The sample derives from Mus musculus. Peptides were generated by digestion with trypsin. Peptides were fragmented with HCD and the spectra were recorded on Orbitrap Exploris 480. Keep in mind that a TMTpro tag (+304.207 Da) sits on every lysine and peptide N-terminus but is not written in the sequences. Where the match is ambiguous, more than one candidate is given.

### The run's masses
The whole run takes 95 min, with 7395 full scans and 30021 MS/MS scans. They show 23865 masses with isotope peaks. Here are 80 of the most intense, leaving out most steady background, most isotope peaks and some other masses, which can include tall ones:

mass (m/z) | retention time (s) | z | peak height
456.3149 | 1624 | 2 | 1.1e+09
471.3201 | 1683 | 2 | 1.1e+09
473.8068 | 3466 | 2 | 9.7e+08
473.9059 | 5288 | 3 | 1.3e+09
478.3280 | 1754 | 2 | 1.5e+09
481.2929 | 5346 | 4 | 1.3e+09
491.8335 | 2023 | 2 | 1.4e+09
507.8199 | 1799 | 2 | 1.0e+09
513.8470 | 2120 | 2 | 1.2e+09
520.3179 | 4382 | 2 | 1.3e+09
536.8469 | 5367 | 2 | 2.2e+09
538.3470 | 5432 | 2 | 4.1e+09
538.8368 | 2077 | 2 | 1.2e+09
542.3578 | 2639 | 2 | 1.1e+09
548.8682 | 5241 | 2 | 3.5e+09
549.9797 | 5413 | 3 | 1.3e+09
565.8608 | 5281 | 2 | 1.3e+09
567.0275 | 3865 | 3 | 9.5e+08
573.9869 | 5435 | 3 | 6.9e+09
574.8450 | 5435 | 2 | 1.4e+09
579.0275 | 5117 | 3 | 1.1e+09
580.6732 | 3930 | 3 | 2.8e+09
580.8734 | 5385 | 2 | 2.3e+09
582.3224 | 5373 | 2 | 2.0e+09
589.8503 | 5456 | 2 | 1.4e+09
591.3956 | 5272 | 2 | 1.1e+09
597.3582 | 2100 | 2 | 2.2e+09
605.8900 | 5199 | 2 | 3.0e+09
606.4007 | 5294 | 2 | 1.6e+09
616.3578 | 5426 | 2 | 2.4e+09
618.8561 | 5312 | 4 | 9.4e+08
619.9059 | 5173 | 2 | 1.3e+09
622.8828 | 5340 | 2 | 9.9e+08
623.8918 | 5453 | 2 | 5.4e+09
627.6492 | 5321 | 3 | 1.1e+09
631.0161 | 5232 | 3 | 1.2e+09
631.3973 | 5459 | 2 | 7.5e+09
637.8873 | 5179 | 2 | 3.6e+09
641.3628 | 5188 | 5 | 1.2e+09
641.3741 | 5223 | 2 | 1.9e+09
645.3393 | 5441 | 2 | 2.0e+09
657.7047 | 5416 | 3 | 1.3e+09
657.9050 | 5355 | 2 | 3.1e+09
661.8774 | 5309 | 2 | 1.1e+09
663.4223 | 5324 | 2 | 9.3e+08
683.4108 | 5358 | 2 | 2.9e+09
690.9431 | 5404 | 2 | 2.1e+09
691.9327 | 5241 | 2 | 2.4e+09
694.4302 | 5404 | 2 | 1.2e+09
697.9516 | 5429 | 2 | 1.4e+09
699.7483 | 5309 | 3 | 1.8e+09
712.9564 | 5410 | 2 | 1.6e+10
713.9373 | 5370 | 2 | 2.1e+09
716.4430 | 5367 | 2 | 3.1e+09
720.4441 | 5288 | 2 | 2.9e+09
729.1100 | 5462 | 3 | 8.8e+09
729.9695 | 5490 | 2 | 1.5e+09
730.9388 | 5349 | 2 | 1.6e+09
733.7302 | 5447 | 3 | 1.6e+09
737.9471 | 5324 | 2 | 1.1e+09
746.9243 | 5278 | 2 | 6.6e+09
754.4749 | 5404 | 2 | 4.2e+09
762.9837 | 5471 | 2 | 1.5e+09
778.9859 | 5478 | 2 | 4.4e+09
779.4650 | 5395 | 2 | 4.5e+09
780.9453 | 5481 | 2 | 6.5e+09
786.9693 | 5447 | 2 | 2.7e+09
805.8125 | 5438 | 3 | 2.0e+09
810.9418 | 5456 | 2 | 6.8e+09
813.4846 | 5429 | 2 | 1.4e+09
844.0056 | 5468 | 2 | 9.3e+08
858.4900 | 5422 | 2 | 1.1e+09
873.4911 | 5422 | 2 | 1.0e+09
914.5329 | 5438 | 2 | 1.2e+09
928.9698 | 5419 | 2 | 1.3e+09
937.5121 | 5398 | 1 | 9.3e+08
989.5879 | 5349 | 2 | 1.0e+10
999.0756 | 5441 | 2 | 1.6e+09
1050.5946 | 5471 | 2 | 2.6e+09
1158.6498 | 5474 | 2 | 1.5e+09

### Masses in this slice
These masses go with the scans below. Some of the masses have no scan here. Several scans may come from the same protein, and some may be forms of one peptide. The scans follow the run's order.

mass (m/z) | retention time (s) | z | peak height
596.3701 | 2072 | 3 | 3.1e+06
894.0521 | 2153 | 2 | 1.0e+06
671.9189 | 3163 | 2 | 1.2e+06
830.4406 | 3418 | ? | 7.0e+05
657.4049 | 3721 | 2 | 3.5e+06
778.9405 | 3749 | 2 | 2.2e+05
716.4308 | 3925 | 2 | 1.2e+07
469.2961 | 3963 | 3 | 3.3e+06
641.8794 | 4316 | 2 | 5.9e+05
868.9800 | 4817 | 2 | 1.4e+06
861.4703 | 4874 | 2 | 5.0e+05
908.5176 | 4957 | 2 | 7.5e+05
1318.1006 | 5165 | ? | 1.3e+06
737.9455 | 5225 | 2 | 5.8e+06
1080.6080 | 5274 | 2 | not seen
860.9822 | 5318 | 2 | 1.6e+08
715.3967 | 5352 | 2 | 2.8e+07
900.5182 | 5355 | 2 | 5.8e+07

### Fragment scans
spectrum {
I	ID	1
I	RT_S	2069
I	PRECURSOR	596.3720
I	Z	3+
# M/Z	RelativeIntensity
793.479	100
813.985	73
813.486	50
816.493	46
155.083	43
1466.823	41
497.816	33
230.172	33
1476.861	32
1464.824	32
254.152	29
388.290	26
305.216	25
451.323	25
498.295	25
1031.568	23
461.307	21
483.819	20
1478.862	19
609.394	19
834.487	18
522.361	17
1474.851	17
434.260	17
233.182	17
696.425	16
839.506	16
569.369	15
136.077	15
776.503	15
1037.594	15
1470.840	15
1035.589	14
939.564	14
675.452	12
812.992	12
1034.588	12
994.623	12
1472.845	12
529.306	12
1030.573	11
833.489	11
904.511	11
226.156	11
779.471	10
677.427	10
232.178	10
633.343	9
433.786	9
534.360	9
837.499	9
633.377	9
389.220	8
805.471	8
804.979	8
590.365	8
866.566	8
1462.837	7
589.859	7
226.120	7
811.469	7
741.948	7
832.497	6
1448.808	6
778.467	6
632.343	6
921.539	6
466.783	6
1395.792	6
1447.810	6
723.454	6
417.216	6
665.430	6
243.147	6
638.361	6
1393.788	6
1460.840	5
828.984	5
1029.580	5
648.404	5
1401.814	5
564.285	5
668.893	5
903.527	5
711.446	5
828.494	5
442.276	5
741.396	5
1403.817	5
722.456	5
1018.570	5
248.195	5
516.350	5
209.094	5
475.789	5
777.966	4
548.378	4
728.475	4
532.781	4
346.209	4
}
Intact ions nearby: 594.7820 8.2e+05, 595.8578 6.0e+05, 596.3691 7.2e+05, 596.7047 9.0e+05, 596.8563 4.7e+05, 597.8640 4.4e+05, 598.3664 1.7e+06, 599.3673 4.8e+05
Marked peaks: y1 +K 451.323, y2 +A 522.361, y3 +S 609.394, y4 +S 696.425, y5 +P 793.479, y6 +Q 921.539, y7++ +K 677.427, b1 +E 434.260, b2 +K 866.566, b2++ 433.786, b3 +Q 994.623, b3++ 497.816, b5++ +PS 589.859, b6++ +S 633.377, b7++ +A 668.893, y6-H2O 903.527, y6-NH3 904.511, parent-H2O+++ 590.365, tag ion 305.216
What it could be:
1. EKQPSSAK (confidence 0.99)
From: Neurexin-1-beta (Nrxn1, P0DI97)

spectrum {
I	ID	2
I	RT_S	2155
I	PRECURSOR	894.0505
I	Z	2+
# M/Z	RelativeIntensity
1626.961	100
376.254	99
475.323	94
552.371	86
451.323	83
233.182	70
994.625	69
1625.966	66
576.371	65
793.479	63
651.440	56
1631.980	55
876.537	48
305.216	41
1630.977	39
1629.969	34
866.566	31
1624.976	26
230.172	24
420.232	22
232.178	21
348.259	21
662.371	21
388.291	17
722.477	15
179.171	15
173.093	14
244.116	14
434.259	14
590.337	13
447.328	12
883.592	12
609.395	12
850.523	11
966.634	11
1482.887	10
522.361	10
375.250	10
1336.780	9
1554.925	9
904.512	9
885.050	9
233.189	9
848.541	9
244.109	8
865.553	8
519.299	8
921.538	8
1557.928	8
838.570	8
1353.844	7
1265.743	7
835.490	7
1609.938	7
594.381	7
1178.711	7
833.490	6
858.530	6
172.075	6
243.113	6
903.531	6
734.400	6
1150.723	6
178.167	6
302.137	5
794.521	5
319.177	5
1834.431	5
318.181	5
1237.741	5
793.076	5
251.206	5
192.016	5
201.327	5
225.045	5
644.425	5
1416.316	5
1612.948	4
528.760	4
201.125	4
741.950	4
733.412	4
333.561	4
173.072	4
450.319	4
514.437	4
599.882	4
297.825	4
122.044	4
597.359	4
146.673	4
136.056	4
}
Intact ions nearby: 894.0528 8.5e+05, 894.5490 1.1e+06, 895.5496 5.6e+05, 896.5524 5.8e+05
The same neutral mass as scan 1, in a different charge state. Recurring here: scan 1's b1, b2, b3, y1, y2, y3, y5 and y6.
Marked peaks: y1 +K 451.323, y2 +A 522.361, y3 +S 609.395, y5 +PS 793.479, y6 +Q 921.538, y7 +K 1353.844, b1 +E 434.259, b2 +K 866.566, b3 +Q 994.625, b5 +PS 1178.711, b6 +S 1265.743, b7 +A 1336.780, y6-H2O 903.531, y6-NH3 904.512, a2 838.570, a3 966.634, a5 1150.723, a6 1237.741, parent-H2O++ 885.050, tag ion 305.216
What it could be:
1. EKQPSSAK (confidence 0.99)
From: Neurexin-1-beta (Nrxn1, P0DI97)

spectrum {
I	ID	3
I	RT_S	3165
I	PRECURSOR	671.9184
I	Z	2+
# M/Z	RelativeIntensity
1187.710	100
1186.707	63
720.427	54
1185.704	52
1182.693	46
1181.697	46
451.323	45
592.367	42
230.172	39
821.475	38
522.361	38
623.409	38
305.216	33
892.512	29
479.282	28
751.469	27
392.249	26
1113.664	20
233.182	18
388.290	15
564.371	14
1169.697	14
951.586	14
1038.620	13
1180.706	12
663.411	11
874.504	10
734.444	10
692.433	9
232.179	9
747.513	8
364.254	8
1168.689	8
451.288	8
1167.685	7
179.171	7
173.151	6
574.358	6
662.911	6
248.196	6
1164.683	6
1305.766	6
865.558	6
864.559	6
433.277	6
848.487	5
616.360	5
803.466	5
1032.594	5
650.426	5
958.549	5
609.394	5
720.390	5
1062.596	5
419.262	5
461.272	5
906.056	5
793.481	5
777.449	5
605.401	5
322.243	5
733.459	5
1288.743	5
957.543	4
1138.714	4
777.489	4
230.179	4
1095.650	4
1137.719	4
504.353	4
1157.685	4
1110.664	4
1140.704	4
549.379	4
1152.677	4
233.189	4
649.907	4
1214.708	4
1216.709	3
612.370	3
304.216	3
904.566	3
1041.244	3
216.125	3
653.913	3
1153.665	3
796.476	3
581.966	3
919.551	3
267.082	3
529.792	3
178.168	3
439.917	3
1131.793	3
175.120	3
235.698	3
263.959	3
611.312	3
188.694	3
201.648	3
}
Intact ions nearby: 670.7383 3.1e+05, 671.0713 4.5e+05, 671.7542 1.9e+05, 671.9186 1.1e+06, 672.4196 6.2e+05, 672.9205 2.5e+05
Marked peaks: y1 +K 451.323, y2 +A 522.361, y3 +T 623.409, y4 +Q 751.469, y5 +L 864.559, y6 +S 951.586, b1 +S 392.249, b2 +S 479.282, b3 +L 592.367, b4 +Q 720.427, b5 +T 821.475, b6 +A 892.512, y2-H2O 504.353, y3-H2O 605.401, y4-H2O 733.459, y4-NH3 734.444, b2-H2O 461.272, b3-H2O 574.358, b5-H2O 803.466, b6-H2O 874.504, a1 364.254, a2 451.288, a3 564.371, a4 692.433, a5 793.481, parent-H2O++ 662.911, tag ion 305.216, y5 iso1 865.558
What it could be:
1. SSLQTAK (confidence 0.99)
From: Transport and Golgi organization protein 1 homolog (Mia3, Q8BI84) (or a close relative)

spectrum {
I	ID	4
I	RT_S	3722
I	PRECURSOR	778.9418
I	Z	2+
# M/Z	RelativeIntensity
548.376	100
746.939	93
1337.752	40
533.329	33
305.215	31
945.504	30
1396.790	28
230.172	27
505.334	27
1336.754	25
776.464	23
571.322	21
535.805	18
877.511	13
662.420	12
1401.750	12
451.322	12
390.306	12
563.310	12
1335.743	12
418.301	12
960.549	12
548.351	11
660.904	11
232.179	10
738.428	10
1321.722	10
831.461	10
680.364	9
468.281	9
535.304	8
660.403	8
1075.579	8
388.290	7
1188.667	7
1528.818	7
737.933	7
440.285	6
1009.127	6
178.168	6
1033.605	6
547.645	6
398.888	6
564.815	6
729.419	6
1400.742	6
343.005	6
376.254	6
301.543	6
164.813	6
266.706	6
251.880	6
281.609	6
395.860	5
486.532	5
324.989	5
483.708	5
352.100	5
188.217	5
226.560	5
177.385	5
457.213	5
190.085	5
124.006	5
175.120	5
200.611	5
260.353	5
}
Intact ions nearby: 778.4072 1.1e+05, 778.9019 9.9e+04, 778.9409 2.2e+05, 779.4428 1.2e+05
Marked peaks: y1 +K 451.322, y2 +P 548.376, y3 +N 662.420, y4 +N 776.464, y5 +T 877.511, b1 +L 418.301, b2 +D 533.329, b3 +M[Oxidation] 680.364, y6-CH4SO 960.549, y7-CH4SO 1075.579, b5-CH4SO 831.461, b6-CH4SO 945.504, a1 390.306, a2 505.334, parent-CH4SO++ 746.939, tag ion 305.215
What it could be:
1. LDM[Oxidation]TNNPK (confidence 0.99)
From: Reticulon-3 (Rtn3, Q9ES97)

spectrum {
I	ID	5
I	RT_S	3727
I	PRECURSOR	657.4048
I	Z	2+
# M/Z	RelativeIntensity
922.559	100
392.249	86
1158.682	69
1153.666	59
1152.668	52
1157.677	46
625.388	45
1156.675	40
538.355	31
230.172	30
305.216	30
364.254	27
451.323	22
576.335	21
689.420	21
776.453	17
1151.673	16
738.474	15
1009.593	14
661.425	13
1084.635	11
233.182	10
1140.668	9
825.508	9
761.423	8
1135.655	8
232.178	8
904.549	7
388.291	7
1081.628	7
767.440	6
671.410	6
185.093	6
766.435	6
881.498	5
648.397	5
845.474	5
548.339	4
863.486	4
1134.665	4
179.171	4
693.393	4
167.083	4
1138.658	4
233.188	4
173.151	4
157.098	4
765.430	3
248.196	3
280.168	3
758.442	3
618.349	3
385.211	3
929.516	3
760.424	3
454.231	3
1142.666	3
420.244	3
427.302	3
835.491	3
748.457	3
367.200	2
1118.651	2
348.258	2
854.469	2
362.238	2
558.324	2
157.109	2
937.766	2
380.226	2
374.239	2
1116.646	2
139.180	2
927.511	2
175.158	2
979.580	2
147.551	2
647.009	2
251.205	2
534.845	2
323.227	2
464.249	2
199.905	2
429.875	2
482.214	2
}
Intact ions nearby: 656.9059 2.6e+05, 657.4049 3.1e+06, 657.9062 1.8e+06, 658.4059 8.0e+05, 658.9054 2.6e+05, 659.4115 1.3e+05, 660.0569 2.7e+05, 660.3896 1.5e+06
Marked peaks: y1 +K 451.323, y2 +S 538.355, y3 +S 625.388, y4 +L 738.474, y5 +S 825.508, y6 +P 922.559, b1 +S 392.249, b3 +PS 576.335, b4 +L 689.420, b5 +S 776.453, b6 +S 863.486, y6-H2O 904.549, b3-H2O 558.324, b4-H2O 671.410, b5-H2O 758.442, b6-H2O 845.474, a1 364.254, a3 548.339, a4 661.425, a5 748.457, a6 835.491, parent-H2O++ 648.397, int(PS-CO) 157.098, int(PS-H2O) 167.083, int(PS) 185.093, int(PSLS) 385.211, tag ion 305.216
What it could be:
1. SPSLSSK (confidence 0.99)
From: Ubiquitin carboxyl-terminal hydrolase 24 (Usp24, B1AY13) (or a close relative)

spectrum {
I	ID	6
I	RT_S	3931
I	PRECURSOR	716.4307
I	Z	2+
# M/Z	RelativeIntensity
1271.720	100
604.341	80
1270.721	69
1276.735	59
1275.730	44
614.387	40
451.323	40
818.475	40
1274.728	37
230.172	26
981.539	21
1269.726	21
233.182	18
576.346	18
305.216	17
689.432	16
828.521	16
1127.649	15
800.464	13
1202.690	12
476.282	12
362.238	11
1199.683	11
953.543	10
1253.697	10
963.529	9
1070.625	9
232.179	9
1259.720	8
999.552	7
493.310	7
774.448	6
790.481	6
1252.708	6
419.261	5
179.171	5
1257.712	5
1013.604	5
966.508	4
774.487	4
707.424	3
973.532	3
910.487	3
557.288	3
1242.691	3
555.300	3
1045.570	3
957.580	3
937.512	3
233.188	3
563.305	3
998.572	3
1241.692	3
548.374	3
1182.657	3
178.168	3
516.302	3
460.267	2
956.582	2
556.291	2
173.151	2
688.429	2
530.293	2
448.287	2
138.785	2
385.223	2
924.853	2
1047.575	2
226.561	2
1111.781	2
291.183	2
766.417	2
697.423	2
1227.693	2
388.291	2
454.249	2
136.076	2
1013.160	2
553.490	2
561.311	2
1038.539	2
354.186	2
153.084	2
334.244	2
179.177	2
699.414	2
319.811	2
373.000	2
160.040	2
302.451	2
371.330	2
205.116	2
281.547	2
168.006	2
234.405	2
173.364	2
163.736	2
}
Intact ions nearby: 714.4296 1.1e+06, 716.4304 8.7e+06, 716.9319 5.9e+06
Marked peaks: y1 +K 451.323, y2 +Y 614.387, y4 +IT 828.521, y5 +Q 956.582, y6 +G 1013.604, y7 +G 1070.625, b1 +G 362.238, b2 +G 419.261, b3 +G 476.282, b4 +Q 604.341, b6 +IT 818.475, b7 +Y 981.539, y3-H2O 697.423, b5-H2O 699.414, b6-H2O 800.464, b7-H2O 963.529, a1 334.244, a3 448.287, a4 576.346, a6 790.481, a7 953.543, parent-H2O++ 707.424, immonium Y 136.076, tag ion 305.216, y5 iso1 957.580
What it could be:
1. GGGQITYK (confidence 0.99)
From: Neurexin-1-beta (Nrxn1, P0DI97)

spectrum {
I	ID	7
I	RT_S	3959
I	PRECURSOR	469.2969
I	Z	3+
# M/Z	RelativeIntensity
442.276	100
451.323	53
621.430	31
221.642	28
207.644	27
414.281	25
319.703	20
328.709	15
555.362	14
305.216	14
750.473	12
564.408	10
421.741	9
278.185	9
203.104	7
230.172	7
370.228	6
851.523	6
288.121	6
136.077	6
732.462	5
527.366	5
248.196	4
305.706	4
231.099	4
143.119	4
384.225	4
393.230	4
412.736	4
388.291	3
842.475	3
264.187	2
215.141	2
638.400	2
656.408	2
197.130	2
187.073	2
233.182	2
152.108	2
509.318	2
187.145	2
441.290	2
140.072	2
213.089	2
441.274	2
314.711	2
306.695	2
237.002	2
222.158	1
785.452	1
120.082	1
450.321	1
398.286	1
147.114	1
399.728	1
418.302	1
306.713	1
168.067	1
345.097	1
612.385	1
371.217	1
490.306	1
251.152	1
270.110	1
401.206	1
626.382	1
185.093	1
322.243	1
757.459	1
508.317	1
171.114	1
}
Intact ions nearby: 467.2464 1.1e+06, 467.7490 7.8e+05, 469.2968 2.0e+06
Marked peaks: y1 +K 451.323, y2 +L 564.408, y3 +G 621.430, y4 +E 750.473, y5 +T 851.523, b1 +H 442.276, b1++ 221.642, b2 +L 555.362, b2++ 278.185, b3 +T 656.408, b3++ 328.709, b4 +E 785.452, b4++ 393.230, b5 +G 842.475, b5++ 421.741, y4-H2O 732.462, b3-H2O 638.400, b3-H2O++ 319.703, b4-H2O++ 384.225, b5-H2O++ 412.736, a1 414.281, a2 527.366, a4 757.459, int(GL-CO) 143.119, int(GL) 171.114, int(EG) 187.073, int(LT-CO) 187.145, int(LT-H2O) 197.130, int(TE-CO) 203.104, int(TE-H2O) 213.089, int(LT) 215.141, int(TE) 231.099, int(TEG-H2O) 270.110, int(TEG) 288.121, int(LTEG) 401.206, tag ion 305.216
What it could be:
1. HLTEGLK (confidence 0.99)
From: Superkiller complex protein 3 (Skic3, F8VPK0)

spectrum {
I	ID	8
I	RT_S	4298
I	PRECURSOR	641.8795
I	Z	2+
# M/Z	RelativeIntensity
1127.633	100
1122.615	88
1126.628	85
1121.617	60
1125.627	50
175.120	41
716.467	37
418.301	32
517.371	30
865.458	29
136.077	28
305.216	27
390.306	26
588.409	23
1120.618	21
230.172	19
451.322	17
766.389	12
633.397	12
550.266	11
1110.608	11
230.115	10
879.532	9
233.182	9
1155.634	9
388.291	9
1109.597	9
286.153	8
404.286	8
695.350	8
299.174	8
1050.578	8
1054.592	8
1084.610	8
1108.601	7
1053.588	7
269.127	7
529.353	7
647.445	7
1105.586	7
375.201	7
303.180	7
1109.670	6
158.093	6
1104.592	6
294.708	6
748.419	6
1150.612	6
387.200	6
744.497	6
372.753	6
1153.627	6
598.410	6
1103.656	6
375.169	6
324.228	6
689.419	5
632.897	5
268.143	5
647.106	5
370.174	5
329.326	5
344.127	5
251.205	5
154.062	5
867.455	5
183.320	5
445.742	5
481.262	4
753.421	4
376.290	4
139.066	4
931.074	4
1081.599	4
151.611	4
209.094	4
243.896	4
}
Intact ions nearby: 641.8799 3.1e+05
Marked peaks: y1 +R 175.120, y2 +Q 303.180, y5 +QYT 695.350, y6 +A 766.389, y7 +V 865.458, b1 +I 418.301, b2 +V 517.371, b3 +A 588.409, b4 +Q 716.467, b5 +Y 879.532, y1-NH3 158.093, y2-NH3 286.153, y3-NH3 387.200, y4-NH3 550.266, a1 390.306, int(VAQ) 299.174, immonium Y 136.077, tag ion 305.216
What it could be:
1. IVAQYTQR (confidence 0.99)
From: Superkiller complex protein 3 (Skic3, F8VPK0)

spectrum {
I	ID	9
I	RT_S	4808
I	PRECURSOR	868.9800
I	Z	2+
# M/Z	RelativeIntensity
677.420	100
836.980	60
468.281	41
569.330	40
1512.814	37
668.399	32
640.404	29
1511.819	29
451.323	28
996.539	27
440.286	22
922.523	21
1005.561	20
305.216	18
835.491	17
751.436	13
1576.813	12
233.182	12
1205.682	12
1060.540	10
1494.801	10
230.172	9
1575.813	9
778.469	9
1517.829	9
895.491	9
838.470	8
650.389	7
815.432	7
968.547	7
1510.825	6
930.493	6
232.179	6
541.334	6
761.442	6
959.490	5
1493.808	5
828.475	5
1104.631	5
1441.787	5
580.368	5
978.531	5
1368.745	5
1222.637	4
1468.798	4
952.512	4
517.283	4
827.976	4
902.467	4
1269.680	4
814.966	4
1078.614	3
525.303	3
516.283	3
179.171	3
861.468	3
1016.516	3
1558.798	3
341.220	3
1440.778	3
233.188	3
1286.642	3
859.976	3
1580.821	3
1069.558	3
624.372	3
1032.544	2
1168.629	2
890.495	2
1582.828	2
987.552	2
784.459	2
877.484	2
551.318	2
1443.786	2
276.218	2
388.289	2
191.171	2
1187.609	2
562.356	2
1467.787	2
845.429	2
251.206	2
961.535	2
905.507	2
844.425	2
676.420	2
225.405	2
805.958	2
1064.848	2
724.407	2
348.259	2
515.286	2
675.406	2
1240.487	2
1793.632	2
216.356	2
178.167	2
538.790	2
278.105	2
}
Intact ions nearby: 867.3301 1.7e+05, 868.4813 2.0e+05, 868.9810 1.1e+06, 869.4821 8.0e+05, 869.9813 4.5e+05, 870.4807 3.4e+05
Marked peaks: y1 +K 451.323, y2 +E 580.368, y3 +P 677.420, y4 +T 778.469, y5 +G 835.491, y6 +S 922.523, y7 +M[Oxidation] 1069.558, y8 +V 1168.629, y9 +T 1269.680, b1 +Y 468.281, b2 +T 569.330, b3 +V 668.399, b4 +M[Oxidation] 815.432, b5 +S 902.467, b6 +G 959.490, b7 +T 1060.540, b9 +PE 1286.642, y2-H2O 562.356, y4-NH3 761.442, y7-CH4SO 1005.561, y8-CH4SO 1104.631, y9-CH4SO 1205.682, b2-H2O 551.318, b3-H2O 650.389, b4-CH4SO 751.436, b5-CH4SO 838.470, b6-CH4SO 895.491, b7-CH4SO 996.539, b9-CH4SO 1222.637, a1 440.286, a2 541.334, a3 640.404, a7 1032.544, parent-CH4SO++ 836.980, parent-H2O++ 859.976, tag ion 305.216
What it could be:
1. YTVM[Oxidation]SGTPEK (confidence 0.99)
From: Rap guanine nucleotide exchange factor 4 (Rapgef4, Q9EQZ6) (or a close relative)

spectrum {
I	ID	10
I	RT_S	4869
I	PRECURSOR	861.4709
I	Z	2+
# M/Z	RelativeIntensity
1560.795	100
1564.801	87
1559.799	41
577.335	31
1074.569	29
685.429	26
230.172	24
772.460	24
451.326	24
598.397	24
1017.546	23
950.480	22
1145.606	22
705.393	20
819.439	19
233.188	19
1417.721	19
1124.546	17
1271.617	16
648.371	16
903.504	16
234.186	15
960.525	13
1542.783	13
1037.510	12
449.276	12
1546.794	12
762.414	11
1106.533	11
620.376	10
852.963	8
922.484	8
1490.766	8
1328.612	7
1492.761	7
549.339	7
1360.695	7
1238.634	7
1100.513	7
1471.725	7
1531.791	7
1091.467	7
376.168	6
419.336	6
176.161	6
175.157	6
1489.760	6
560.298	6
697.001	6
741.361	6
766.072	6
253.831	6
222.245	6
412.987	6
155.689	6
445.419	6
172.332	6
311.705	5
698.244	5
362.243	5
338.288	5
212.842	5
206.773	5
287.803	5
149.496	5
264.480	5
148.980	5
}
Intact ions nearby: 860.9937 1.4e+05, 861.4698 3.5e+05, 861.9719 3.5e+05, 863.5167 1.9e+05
Marked peaks: y1 +K 451.326, y2 +F 598.397, y3 +S 685.429, y4 +S 772.460, y5 +M 903.504, y6 +G 960.525, y7 +G 1017.546, y8 +G 1074.569, y9 +A 1145.606, y11 +SQ 1360.695, b1 +G 362.243, b2 +S 449.276, b3 +Q 577.335, b4 +A 648.371, b5 +G 705.393, b6 +G 762.414, b7 +G 819.439, b8 +M 950.480, b9 +S 1037.510, b10 +S 1124.546, b11 +F 1271.617, b10-H2O 1106.533, a3 549.339, a4 620.376, a8 922.484, parent-NH3++ 852.963
What it could be:
1. GSQAGGGMSSFK (confidence 0.99)
From: Seminal vesicle secretory protein 5 (Svs5, P30933)

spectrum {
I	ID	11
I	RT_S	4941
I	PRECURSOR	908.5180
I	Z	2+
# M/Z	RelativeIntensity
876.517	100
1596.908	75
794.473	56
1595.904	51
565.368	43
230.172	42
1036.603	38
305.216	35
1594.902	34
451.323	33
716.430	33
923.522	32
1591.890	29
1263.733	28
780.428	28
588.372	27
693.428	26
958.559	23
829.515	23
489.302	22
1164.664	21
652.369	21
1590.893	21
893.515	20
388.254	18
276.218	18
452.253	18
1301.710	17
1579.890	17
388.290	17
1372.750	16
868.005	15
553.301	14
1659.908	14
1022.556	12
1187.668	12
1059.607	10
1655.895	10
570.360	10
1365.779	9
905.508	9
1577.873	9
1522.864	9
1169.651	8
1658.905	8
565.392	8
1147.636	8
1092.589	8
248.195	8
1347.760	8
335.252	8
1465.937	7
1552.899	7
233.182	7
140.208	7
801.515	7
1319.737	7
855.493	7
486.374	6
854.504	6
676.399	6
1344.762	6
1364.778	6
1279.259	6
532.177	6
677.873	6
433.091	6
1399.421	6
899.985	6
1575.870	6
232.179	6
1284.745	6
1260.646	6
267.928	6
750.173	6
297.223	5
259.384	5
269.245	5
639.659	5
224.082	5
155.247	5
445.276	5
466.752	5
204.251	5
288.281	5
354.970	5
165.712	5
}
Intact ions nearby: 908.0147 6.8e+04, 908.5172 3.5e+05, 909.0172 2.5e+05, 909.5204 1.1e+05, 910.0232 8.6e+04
Marked peaks: y1 +K 451.323, y2 +N 565.368, y3 +Q 693.428, y4 +T 794.473, y5 +E 923.522, y6 +L 1036.603, y7 +Q 1164.664, y8 +V 1263.733, y9 +T 1364.778, b1 +M[Oxidation] 452.253, b2 +T 553.301, b3 +V 652.369, b4 +Q 780.428, b5 +L 893.515, b6 +E 1022.556, y3-NH3 676.399, y5-H2O 905.508, y7-NH3 1147.636, y9-NH3 1347.760, b2-CH4SO 489.302, b3-CH4SO 588.372, b4-CH4SO 716.430, b5-CH4SO 829.515, b6-CH4SO 958.559, b7-CH4SO 1059.607, b8-CH4SO 1187.668, b9-CH4SO 1301.710, parent-CH4SO++ 876.517, tag ion 305.216, y9 iso1 1365.779
What it could be:
1. M[Oxidation]TVQLETQNK (confidence 0.99)
From: Biliverdin reductase A (Blvra, Q9CY64)

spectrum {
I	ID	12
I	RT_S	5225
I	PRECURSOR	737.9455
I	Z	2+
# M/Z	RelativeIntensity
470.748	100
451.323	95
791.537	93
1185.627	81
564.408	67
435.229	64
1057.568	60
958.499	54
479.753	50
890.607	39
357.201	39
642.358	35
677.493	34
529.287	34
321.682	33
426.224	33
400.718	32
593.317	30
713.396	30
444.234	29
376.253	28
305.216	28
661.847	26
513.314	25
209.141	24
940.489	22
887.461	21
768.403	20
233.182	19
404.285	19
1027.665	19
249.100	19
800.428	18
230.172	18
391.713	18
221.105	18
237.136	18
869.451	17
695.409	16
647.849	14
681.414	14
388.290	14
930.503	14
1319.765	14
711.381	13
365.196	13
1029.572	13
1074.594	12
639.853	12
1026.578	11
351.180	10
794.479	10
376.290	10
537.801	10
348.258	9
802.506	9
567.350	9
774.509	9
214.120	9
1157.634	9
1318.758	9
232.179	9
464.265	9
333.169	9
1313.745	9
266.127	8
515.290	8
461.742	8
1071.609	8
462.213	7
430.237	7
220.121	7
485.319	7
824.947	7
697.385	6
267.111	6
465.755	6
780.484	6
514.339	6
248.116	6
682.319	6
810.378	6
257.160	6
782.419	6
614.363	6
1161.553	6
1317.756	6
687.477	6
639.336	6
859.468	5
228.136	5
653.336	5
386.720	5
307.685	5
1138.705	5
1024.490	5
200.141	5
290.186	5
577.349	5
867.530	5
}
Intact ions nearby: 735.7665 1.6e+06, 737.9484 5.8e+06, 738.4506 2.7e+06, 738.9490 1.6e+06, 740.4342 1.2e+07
Marked peaks: y1 +K 451.323, y3 +TE 681.414, y4 +V 780.484, y6 +YQ 1071.609, b1 +V 404.285, b2 +Y 567.350, b3 +Q 695.409, b4 +V 794.479, a1 376.290, tag ion 305.216
What it could be:
1. VYQVTEK (confidence 0.90)
From: Transport and Golgi organization protein 1 homolog (Mia3, Q8BI84)

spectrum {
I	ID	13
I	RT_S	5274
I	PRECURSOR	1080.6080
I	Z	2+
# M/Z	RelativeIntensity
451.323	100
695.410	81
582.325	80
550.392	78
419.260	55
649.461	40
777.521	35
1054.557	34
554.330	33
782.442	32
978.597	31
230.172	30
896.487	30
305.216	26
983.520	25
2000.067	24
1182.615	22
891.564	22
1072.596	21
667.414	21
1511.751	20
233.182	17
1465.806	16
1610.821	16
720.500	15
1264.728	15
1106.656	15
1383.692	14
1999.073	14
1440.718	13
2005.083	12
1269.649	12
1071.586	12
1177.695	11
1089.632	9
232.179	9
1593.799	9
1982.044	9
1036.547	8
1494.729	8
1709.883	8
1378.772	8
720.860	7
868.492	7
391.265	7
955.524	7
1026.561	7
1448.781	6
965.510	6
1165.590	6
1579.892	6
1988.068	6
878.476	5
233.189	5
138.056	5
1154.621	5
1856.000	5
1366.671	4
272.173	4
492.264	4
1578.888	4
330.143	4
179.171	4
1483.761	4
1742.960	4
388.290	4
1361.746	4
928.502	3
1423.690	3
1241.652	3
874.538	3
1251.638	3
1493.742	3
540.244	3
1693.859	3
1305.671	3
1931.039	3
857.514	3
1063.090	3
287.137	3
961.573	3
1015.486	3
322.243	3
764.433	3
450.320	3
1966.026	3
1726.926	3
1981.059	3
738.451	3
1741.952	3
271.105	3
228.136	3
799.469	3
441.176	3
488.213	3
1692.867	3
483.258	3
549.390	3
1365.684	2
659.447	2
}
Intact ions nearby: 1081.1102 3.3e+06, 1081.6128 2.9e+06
Marked peaks: y1 +K 451.323, y2 +V 550.392, y3 +V 649.461, y4 +A 720.500, y5 +G 777.521, y6 +N 891.564, y7 +S 978.597, y8 +Q 1106.656, y9 +A 1177.695, y10 +S 1264.728, y11 +N 1378.772, y12 +S 1465.806, y13 +I 1578.888, y14 +Y 1741.952, b1 +N 419.260, b2 +Y 582.325, b3 +I 695.410, b4 +S 782.442, b5 +N 896.487, b6 +S 983.520, b7 +A 1054.557, b8 +Q 1182.615, b9 +S 1269.649, b10 +N 1383.692, b11 +G 1440.718, b12 +A 1511.751, b13 +V 1610.821, b14 +V 1709.883, y6-NH3 874.538, y7-NH3 961.573, y8-NH3 1089.632, y11-NH3 1361.746, y12-NH3 1448.781, b4-H2O 764.433, b5-H2O 878.476, b6-H2O 965.510, b7-H2O 1036.547, b8-NH3 1165.590, b9-H2O 1251.638, b10-H2O 1365.684, b10-NH3 1366.671, b11-NH3 1423.690, b12-H2O 1493.742, b12-NH3 1494.729, b13-NH3 1593.799, b14-NH3 1692.867, a1 391.265, a2 554.330, a3 667.414, a5 868.492, a6 955.524, a7 1026.561, a8 1154.621, a9 1241.652, a12 1483.761, int(GAV) 228.136, int(SAQ) 287.137, int(QSN) 330.143, tag ion 305.216, y13 iso1 1579.892, b14-NH3 iso1 1693.859, y14 iso1 1742.960
What it could be:
1. NYISNSAQSNGAVVK (confidence 0.99)
From: Neurexin-1-beta (Nrxn1, P0DI97) (or a close relative)

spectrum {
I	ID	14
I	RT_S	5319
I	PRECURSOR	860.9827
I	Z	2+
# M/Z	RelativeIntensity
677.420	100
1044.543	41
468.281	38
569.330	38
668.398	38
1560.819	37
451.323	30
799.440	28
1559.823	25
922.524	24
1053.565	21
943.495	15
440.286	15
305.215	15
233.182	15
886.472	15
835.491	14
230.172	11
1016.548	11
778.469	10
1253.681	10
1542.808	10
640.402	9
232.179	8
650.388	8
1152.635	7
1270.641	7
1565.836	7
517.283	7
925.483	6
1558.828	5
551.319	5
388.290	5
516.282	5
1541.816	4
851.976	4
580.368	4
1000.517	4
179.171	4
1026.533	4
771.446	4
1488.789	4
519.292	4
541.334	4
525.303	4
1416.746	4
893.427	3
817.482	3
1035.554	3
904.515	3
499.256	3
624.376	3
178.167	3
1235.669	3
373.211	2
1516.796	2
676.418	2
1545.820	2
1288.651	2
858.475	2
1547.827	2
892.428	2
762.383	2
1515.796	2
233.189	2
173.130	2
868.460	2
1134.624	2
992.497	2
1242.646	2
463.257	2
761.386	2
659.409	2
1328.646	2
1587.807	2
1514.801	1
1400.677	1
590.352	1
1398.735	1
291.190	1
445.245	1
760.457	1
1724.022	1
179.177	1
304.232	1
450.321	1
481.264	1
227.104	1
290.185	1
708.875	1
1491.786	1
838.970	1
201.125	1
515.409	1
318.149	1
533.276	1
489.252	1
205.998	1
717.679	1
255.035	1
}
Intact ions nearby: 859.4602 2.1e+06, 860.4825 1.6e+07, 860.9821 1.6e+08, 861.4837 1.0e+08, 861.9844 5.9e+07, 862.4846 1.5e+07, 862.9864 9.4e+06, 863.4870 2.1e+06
Compared with scan 9, the neutral mass is about 15.99 Da lighter. Shared peaks include scan 9's b2, b3, y1, y2, y3, y4, y5 and y6. Shifted by that mass: that scan's b4 to 799.440, b5 to 886.472, b6 to 943.495, b7 to 1044.543, b9 to 1270.641.
Marked peaks: y1 +K 451.323, y2 +E 580.368, y3 +P 677.420, y4 +T 778.469, y5 +G 835.491, y6 +S 922.524, y7 +M 1053.565, y8 +V 1152.635, y9 +T 1253.681, b1 +Y 468.281, b2 +T 569.330, b3 +V 668.398, b4 +M 799.440, b5 +S 886.472, b6 +G 943.495, b7 +T 1044.543, b9 +PE 1270.641, y3-H2O 659.409, y4-H2O 760.457, y5-H2O 817.482, y6-H2O 904.515, y7-H2O 1035.554, y8-H2O 1134.624, y9-H2O 1235.669, b2-H2O 551.319, b3-H2O 650.388, b5-H2O 868.460, b6-H2O 925.483, b7-H2O 1026.533, a1 440.286, a2 541.334, a3 640.402, a4 771.446, a5 858.475, a7 1016.548, a9 1242.646, parent-H2O++ 851.976, int(TV-CO) 173.130, int(TV) 201.125, int(PE) 227.104, int(VMS) 318.149, tag ion 305.215
What it could be:
1. YTVMSGTPEK (confidence 0.99)
From: Rap guanine nucleotide exchange factor 4 (Rapgef4, Q9EQZ6) (or a close relative)

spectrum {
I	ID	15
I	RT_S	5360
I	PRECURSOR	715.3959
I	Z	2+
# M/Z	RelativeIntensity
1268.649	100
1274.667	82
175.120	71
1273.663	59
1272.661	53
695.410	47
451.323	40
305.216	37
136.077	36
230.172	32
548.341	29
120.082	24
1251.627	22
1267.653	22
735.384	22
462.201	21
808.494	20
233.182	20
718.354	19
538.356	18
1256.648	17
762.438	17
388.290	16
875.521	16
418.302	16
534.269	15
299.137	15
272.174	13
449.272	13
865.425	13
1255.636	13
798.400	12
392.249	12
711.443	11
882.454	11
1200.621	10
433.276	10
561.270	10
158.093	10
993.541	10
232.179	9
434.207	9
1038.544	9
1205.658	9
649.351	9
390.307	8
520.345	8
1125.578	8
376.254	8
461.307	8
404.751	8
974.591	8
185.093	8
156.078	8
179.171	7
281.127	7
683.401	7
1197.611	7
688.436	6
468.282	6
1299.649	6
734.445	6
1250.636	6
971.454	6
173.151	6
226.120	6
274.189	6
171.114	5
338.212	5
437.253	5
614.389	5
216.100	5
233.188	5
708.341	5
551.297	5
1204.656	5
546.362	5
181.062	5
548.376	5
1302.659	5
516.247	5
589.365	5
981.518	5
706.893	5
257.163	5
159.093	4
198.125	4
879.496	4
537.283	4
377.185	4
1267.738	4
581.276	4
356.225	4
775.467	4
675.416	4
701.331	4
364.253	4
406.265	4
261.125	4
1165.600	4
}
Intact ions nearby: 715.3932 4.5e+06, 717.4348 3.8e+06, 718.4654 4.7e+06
Marked peaks: y1 +R 175.120, y2 +V 274.189, y3 +Y 437.253, y4 +N 551.297, y6 +PS 735.384, y7 +F 882.454, y8 +V 981.518, y9 +G 1038.544, b1 +S 392.249, b2 +G 449.272, b3 +V 548.341, b4 +F 695.410, b6 +PS 879.496, b7 +N 993.541, y1-NH3 158.093, y2-NH3 257.163, y4-NH3 534.269, y6-NH3 718.354, y7-NH3 865.425, a1 364.253, a3 520.345, int(PSN-H2O) 281.127, int(PSN) 299.137, int(NYV) 377.185, int(PSNY) 462.201, int(PSNYV) 561.270, immonium F 120.082, immonium Y 136.077, tag ion 305.216
What it could be:
1. SGVFPSNYVR (confidence 0.99)
From: Intersectin-1 (Itsn1, Q9Z0R4)

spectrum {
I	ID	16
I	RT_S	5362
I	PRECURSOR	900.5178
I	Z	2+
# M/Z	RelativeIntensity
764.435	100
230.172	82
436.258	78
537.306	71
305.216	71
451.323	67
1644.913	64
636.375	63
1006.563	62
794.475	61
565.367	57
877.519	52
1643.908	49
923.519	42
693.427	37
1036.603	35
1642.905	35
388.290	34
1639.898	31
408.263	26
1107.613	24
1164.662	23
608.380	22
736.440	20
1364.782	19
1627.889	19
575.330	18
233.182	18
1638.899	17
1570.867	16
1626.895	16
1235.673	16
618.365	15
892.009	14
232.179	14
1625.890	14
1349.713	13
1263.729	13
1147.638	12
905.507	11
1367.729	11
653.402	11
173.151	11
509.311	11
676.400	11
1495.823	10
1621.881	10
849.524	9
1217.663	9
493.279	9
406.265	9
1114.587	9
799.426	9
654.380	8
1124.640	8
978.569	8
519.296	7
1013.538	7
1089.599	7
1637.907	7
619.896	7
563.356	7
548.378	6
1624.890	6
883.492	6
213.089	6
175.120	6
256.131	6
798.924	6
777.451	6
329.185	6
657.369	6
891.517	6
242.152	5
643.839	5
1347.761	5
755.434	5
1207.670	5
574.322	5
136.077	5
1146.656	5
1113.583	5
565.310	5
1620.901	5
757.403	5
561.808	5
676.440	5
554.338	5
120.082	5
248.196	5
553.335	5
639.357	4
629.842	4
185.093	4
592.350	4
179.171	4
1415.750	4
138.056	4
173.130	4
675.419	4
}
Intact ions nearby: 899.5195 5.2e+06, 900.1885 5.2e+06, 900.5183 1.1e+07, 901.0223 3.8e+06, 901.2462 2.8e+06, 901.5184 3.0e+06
Relative to scan 11, the neutral mass is about 16.00 Da lighter. The peaks in common include scan 11's y2, y3, y4, y5, y6, y7, y8 and y9. Moved by the same mass: that scan's b1 to 436.258, b2 to 537.306, b3 to 636.375, b4 to 764.435, b5 to 877.519.
Marked peaks: y1 +K 451.323, y2 +N 565.367, y3 +Q 693.427, y4 +T 794.475, y5 +E 923.519, y6 +L 1036.603, y7 +Q 1164.662, y8 +V 1263.729, y9 +T 1364.782, b1 +M 436.258, b2 +T 537.306, b3 +V 636.375, b4 +Q 764.435, b5 +L 877.519, b6 +E 1006.563, b7 +T 1107.613, b8 +Q 1235.673, b9 +N 1349.713, y3-H2O 675.419, y3-NH3 676.400, y4-NH3 777.451, y5-H2O 905.507, y7-H2O 1146.656, y7-NH3 1147.638, y7-NH3++ 574.322, y9-NH3 1347.761, b2-H2O 519.296, b3-H2O 618.365, b7-H2O 1089.599, b8-H2O 1217.663, a1 408.263, a2 509.311, a3 608.380, a4 736.440, a5 849.524, a6 978.569, a8 1207.670, parent-H2O++ 891.517, parent-NH3++ 892.009, int(QL) 242.152, int(TVQ) 329.185, tag ion 305.216
What it could be:
1. MTVQLETQNK (confidence 0.99)
From: Biliverdin reductase A (Blvra, Q9CY64)

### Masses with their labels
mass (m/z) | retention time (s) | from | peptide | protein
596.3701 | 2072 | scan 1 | EKQPSSAK | Nrxn1
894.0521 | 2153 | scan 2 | EKQPSSAK | Nrxn1
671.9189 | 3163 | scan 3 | SSLQTAK | Mia3 (or a close relative)
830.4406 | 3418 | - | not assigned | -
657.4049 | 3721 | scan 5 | SPSLSSK | Usp24 (or a close relative)
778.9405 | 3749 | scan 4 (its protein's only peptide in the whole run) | LDM[Oxidation]TNNPK | Rtn3 (rests on one peptide)
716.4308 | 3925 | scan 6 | GGGQITYK | Nrxn1
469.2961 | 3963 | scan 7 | HLTEGLK | Skic3
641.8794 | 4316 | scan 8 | IVAQYTQR | Skic3
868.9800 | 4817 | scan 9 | YTVM[Oxidation]SGTPEK | Rapgef4 (or a close relative)
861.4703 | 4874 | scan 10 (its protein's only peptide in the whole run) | GSQAGGGMSSFK | Svs5 (rests on one peptide)
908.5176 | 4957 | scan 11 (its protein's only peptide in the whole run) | M[Oxidation]TVQLETQNK | Blvra (rests on one peptide)
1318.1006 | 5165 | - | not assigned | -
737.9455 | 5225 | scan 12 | VYQVTEK | Mia3
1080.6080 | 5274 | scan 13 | NYISNSAQSNGAVVK | Nrxn1 (or a close relative)
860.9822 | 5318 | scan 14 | YTVMSGTPEK | Rapgef4 (or a close relative)
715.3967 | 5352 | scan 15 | SGVFPSNYVR | Itsn1
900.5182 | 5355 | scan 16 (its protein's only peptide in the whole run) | MTVQLETQNK | Blvra (rests on one peptide)

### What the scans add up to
- Scans 1, 2, 6 and 13: 3 peptides of Neurexin-1-beta (Nrxn1, P0DI97). These scans cover residues 92-99 and 431-453 of its 468 residues. 1 of the peptides could also come from a close relative.
- Scans 3 and 12: 2 peptides of Transport and Golgi organization protein 1 homolog (Mia3, Q8BI84). These scans cover residues 1235-1241 and 1527-1533 of its 1930 residues. 1 of the peptides could also come from a close relative.
- Scans 7 and 8: 2 peptides of Superkiller complex protein 3 (Skic3, F8VPK0). These scans cover residues 294-300 and 1201-1208 of its 1563 residues.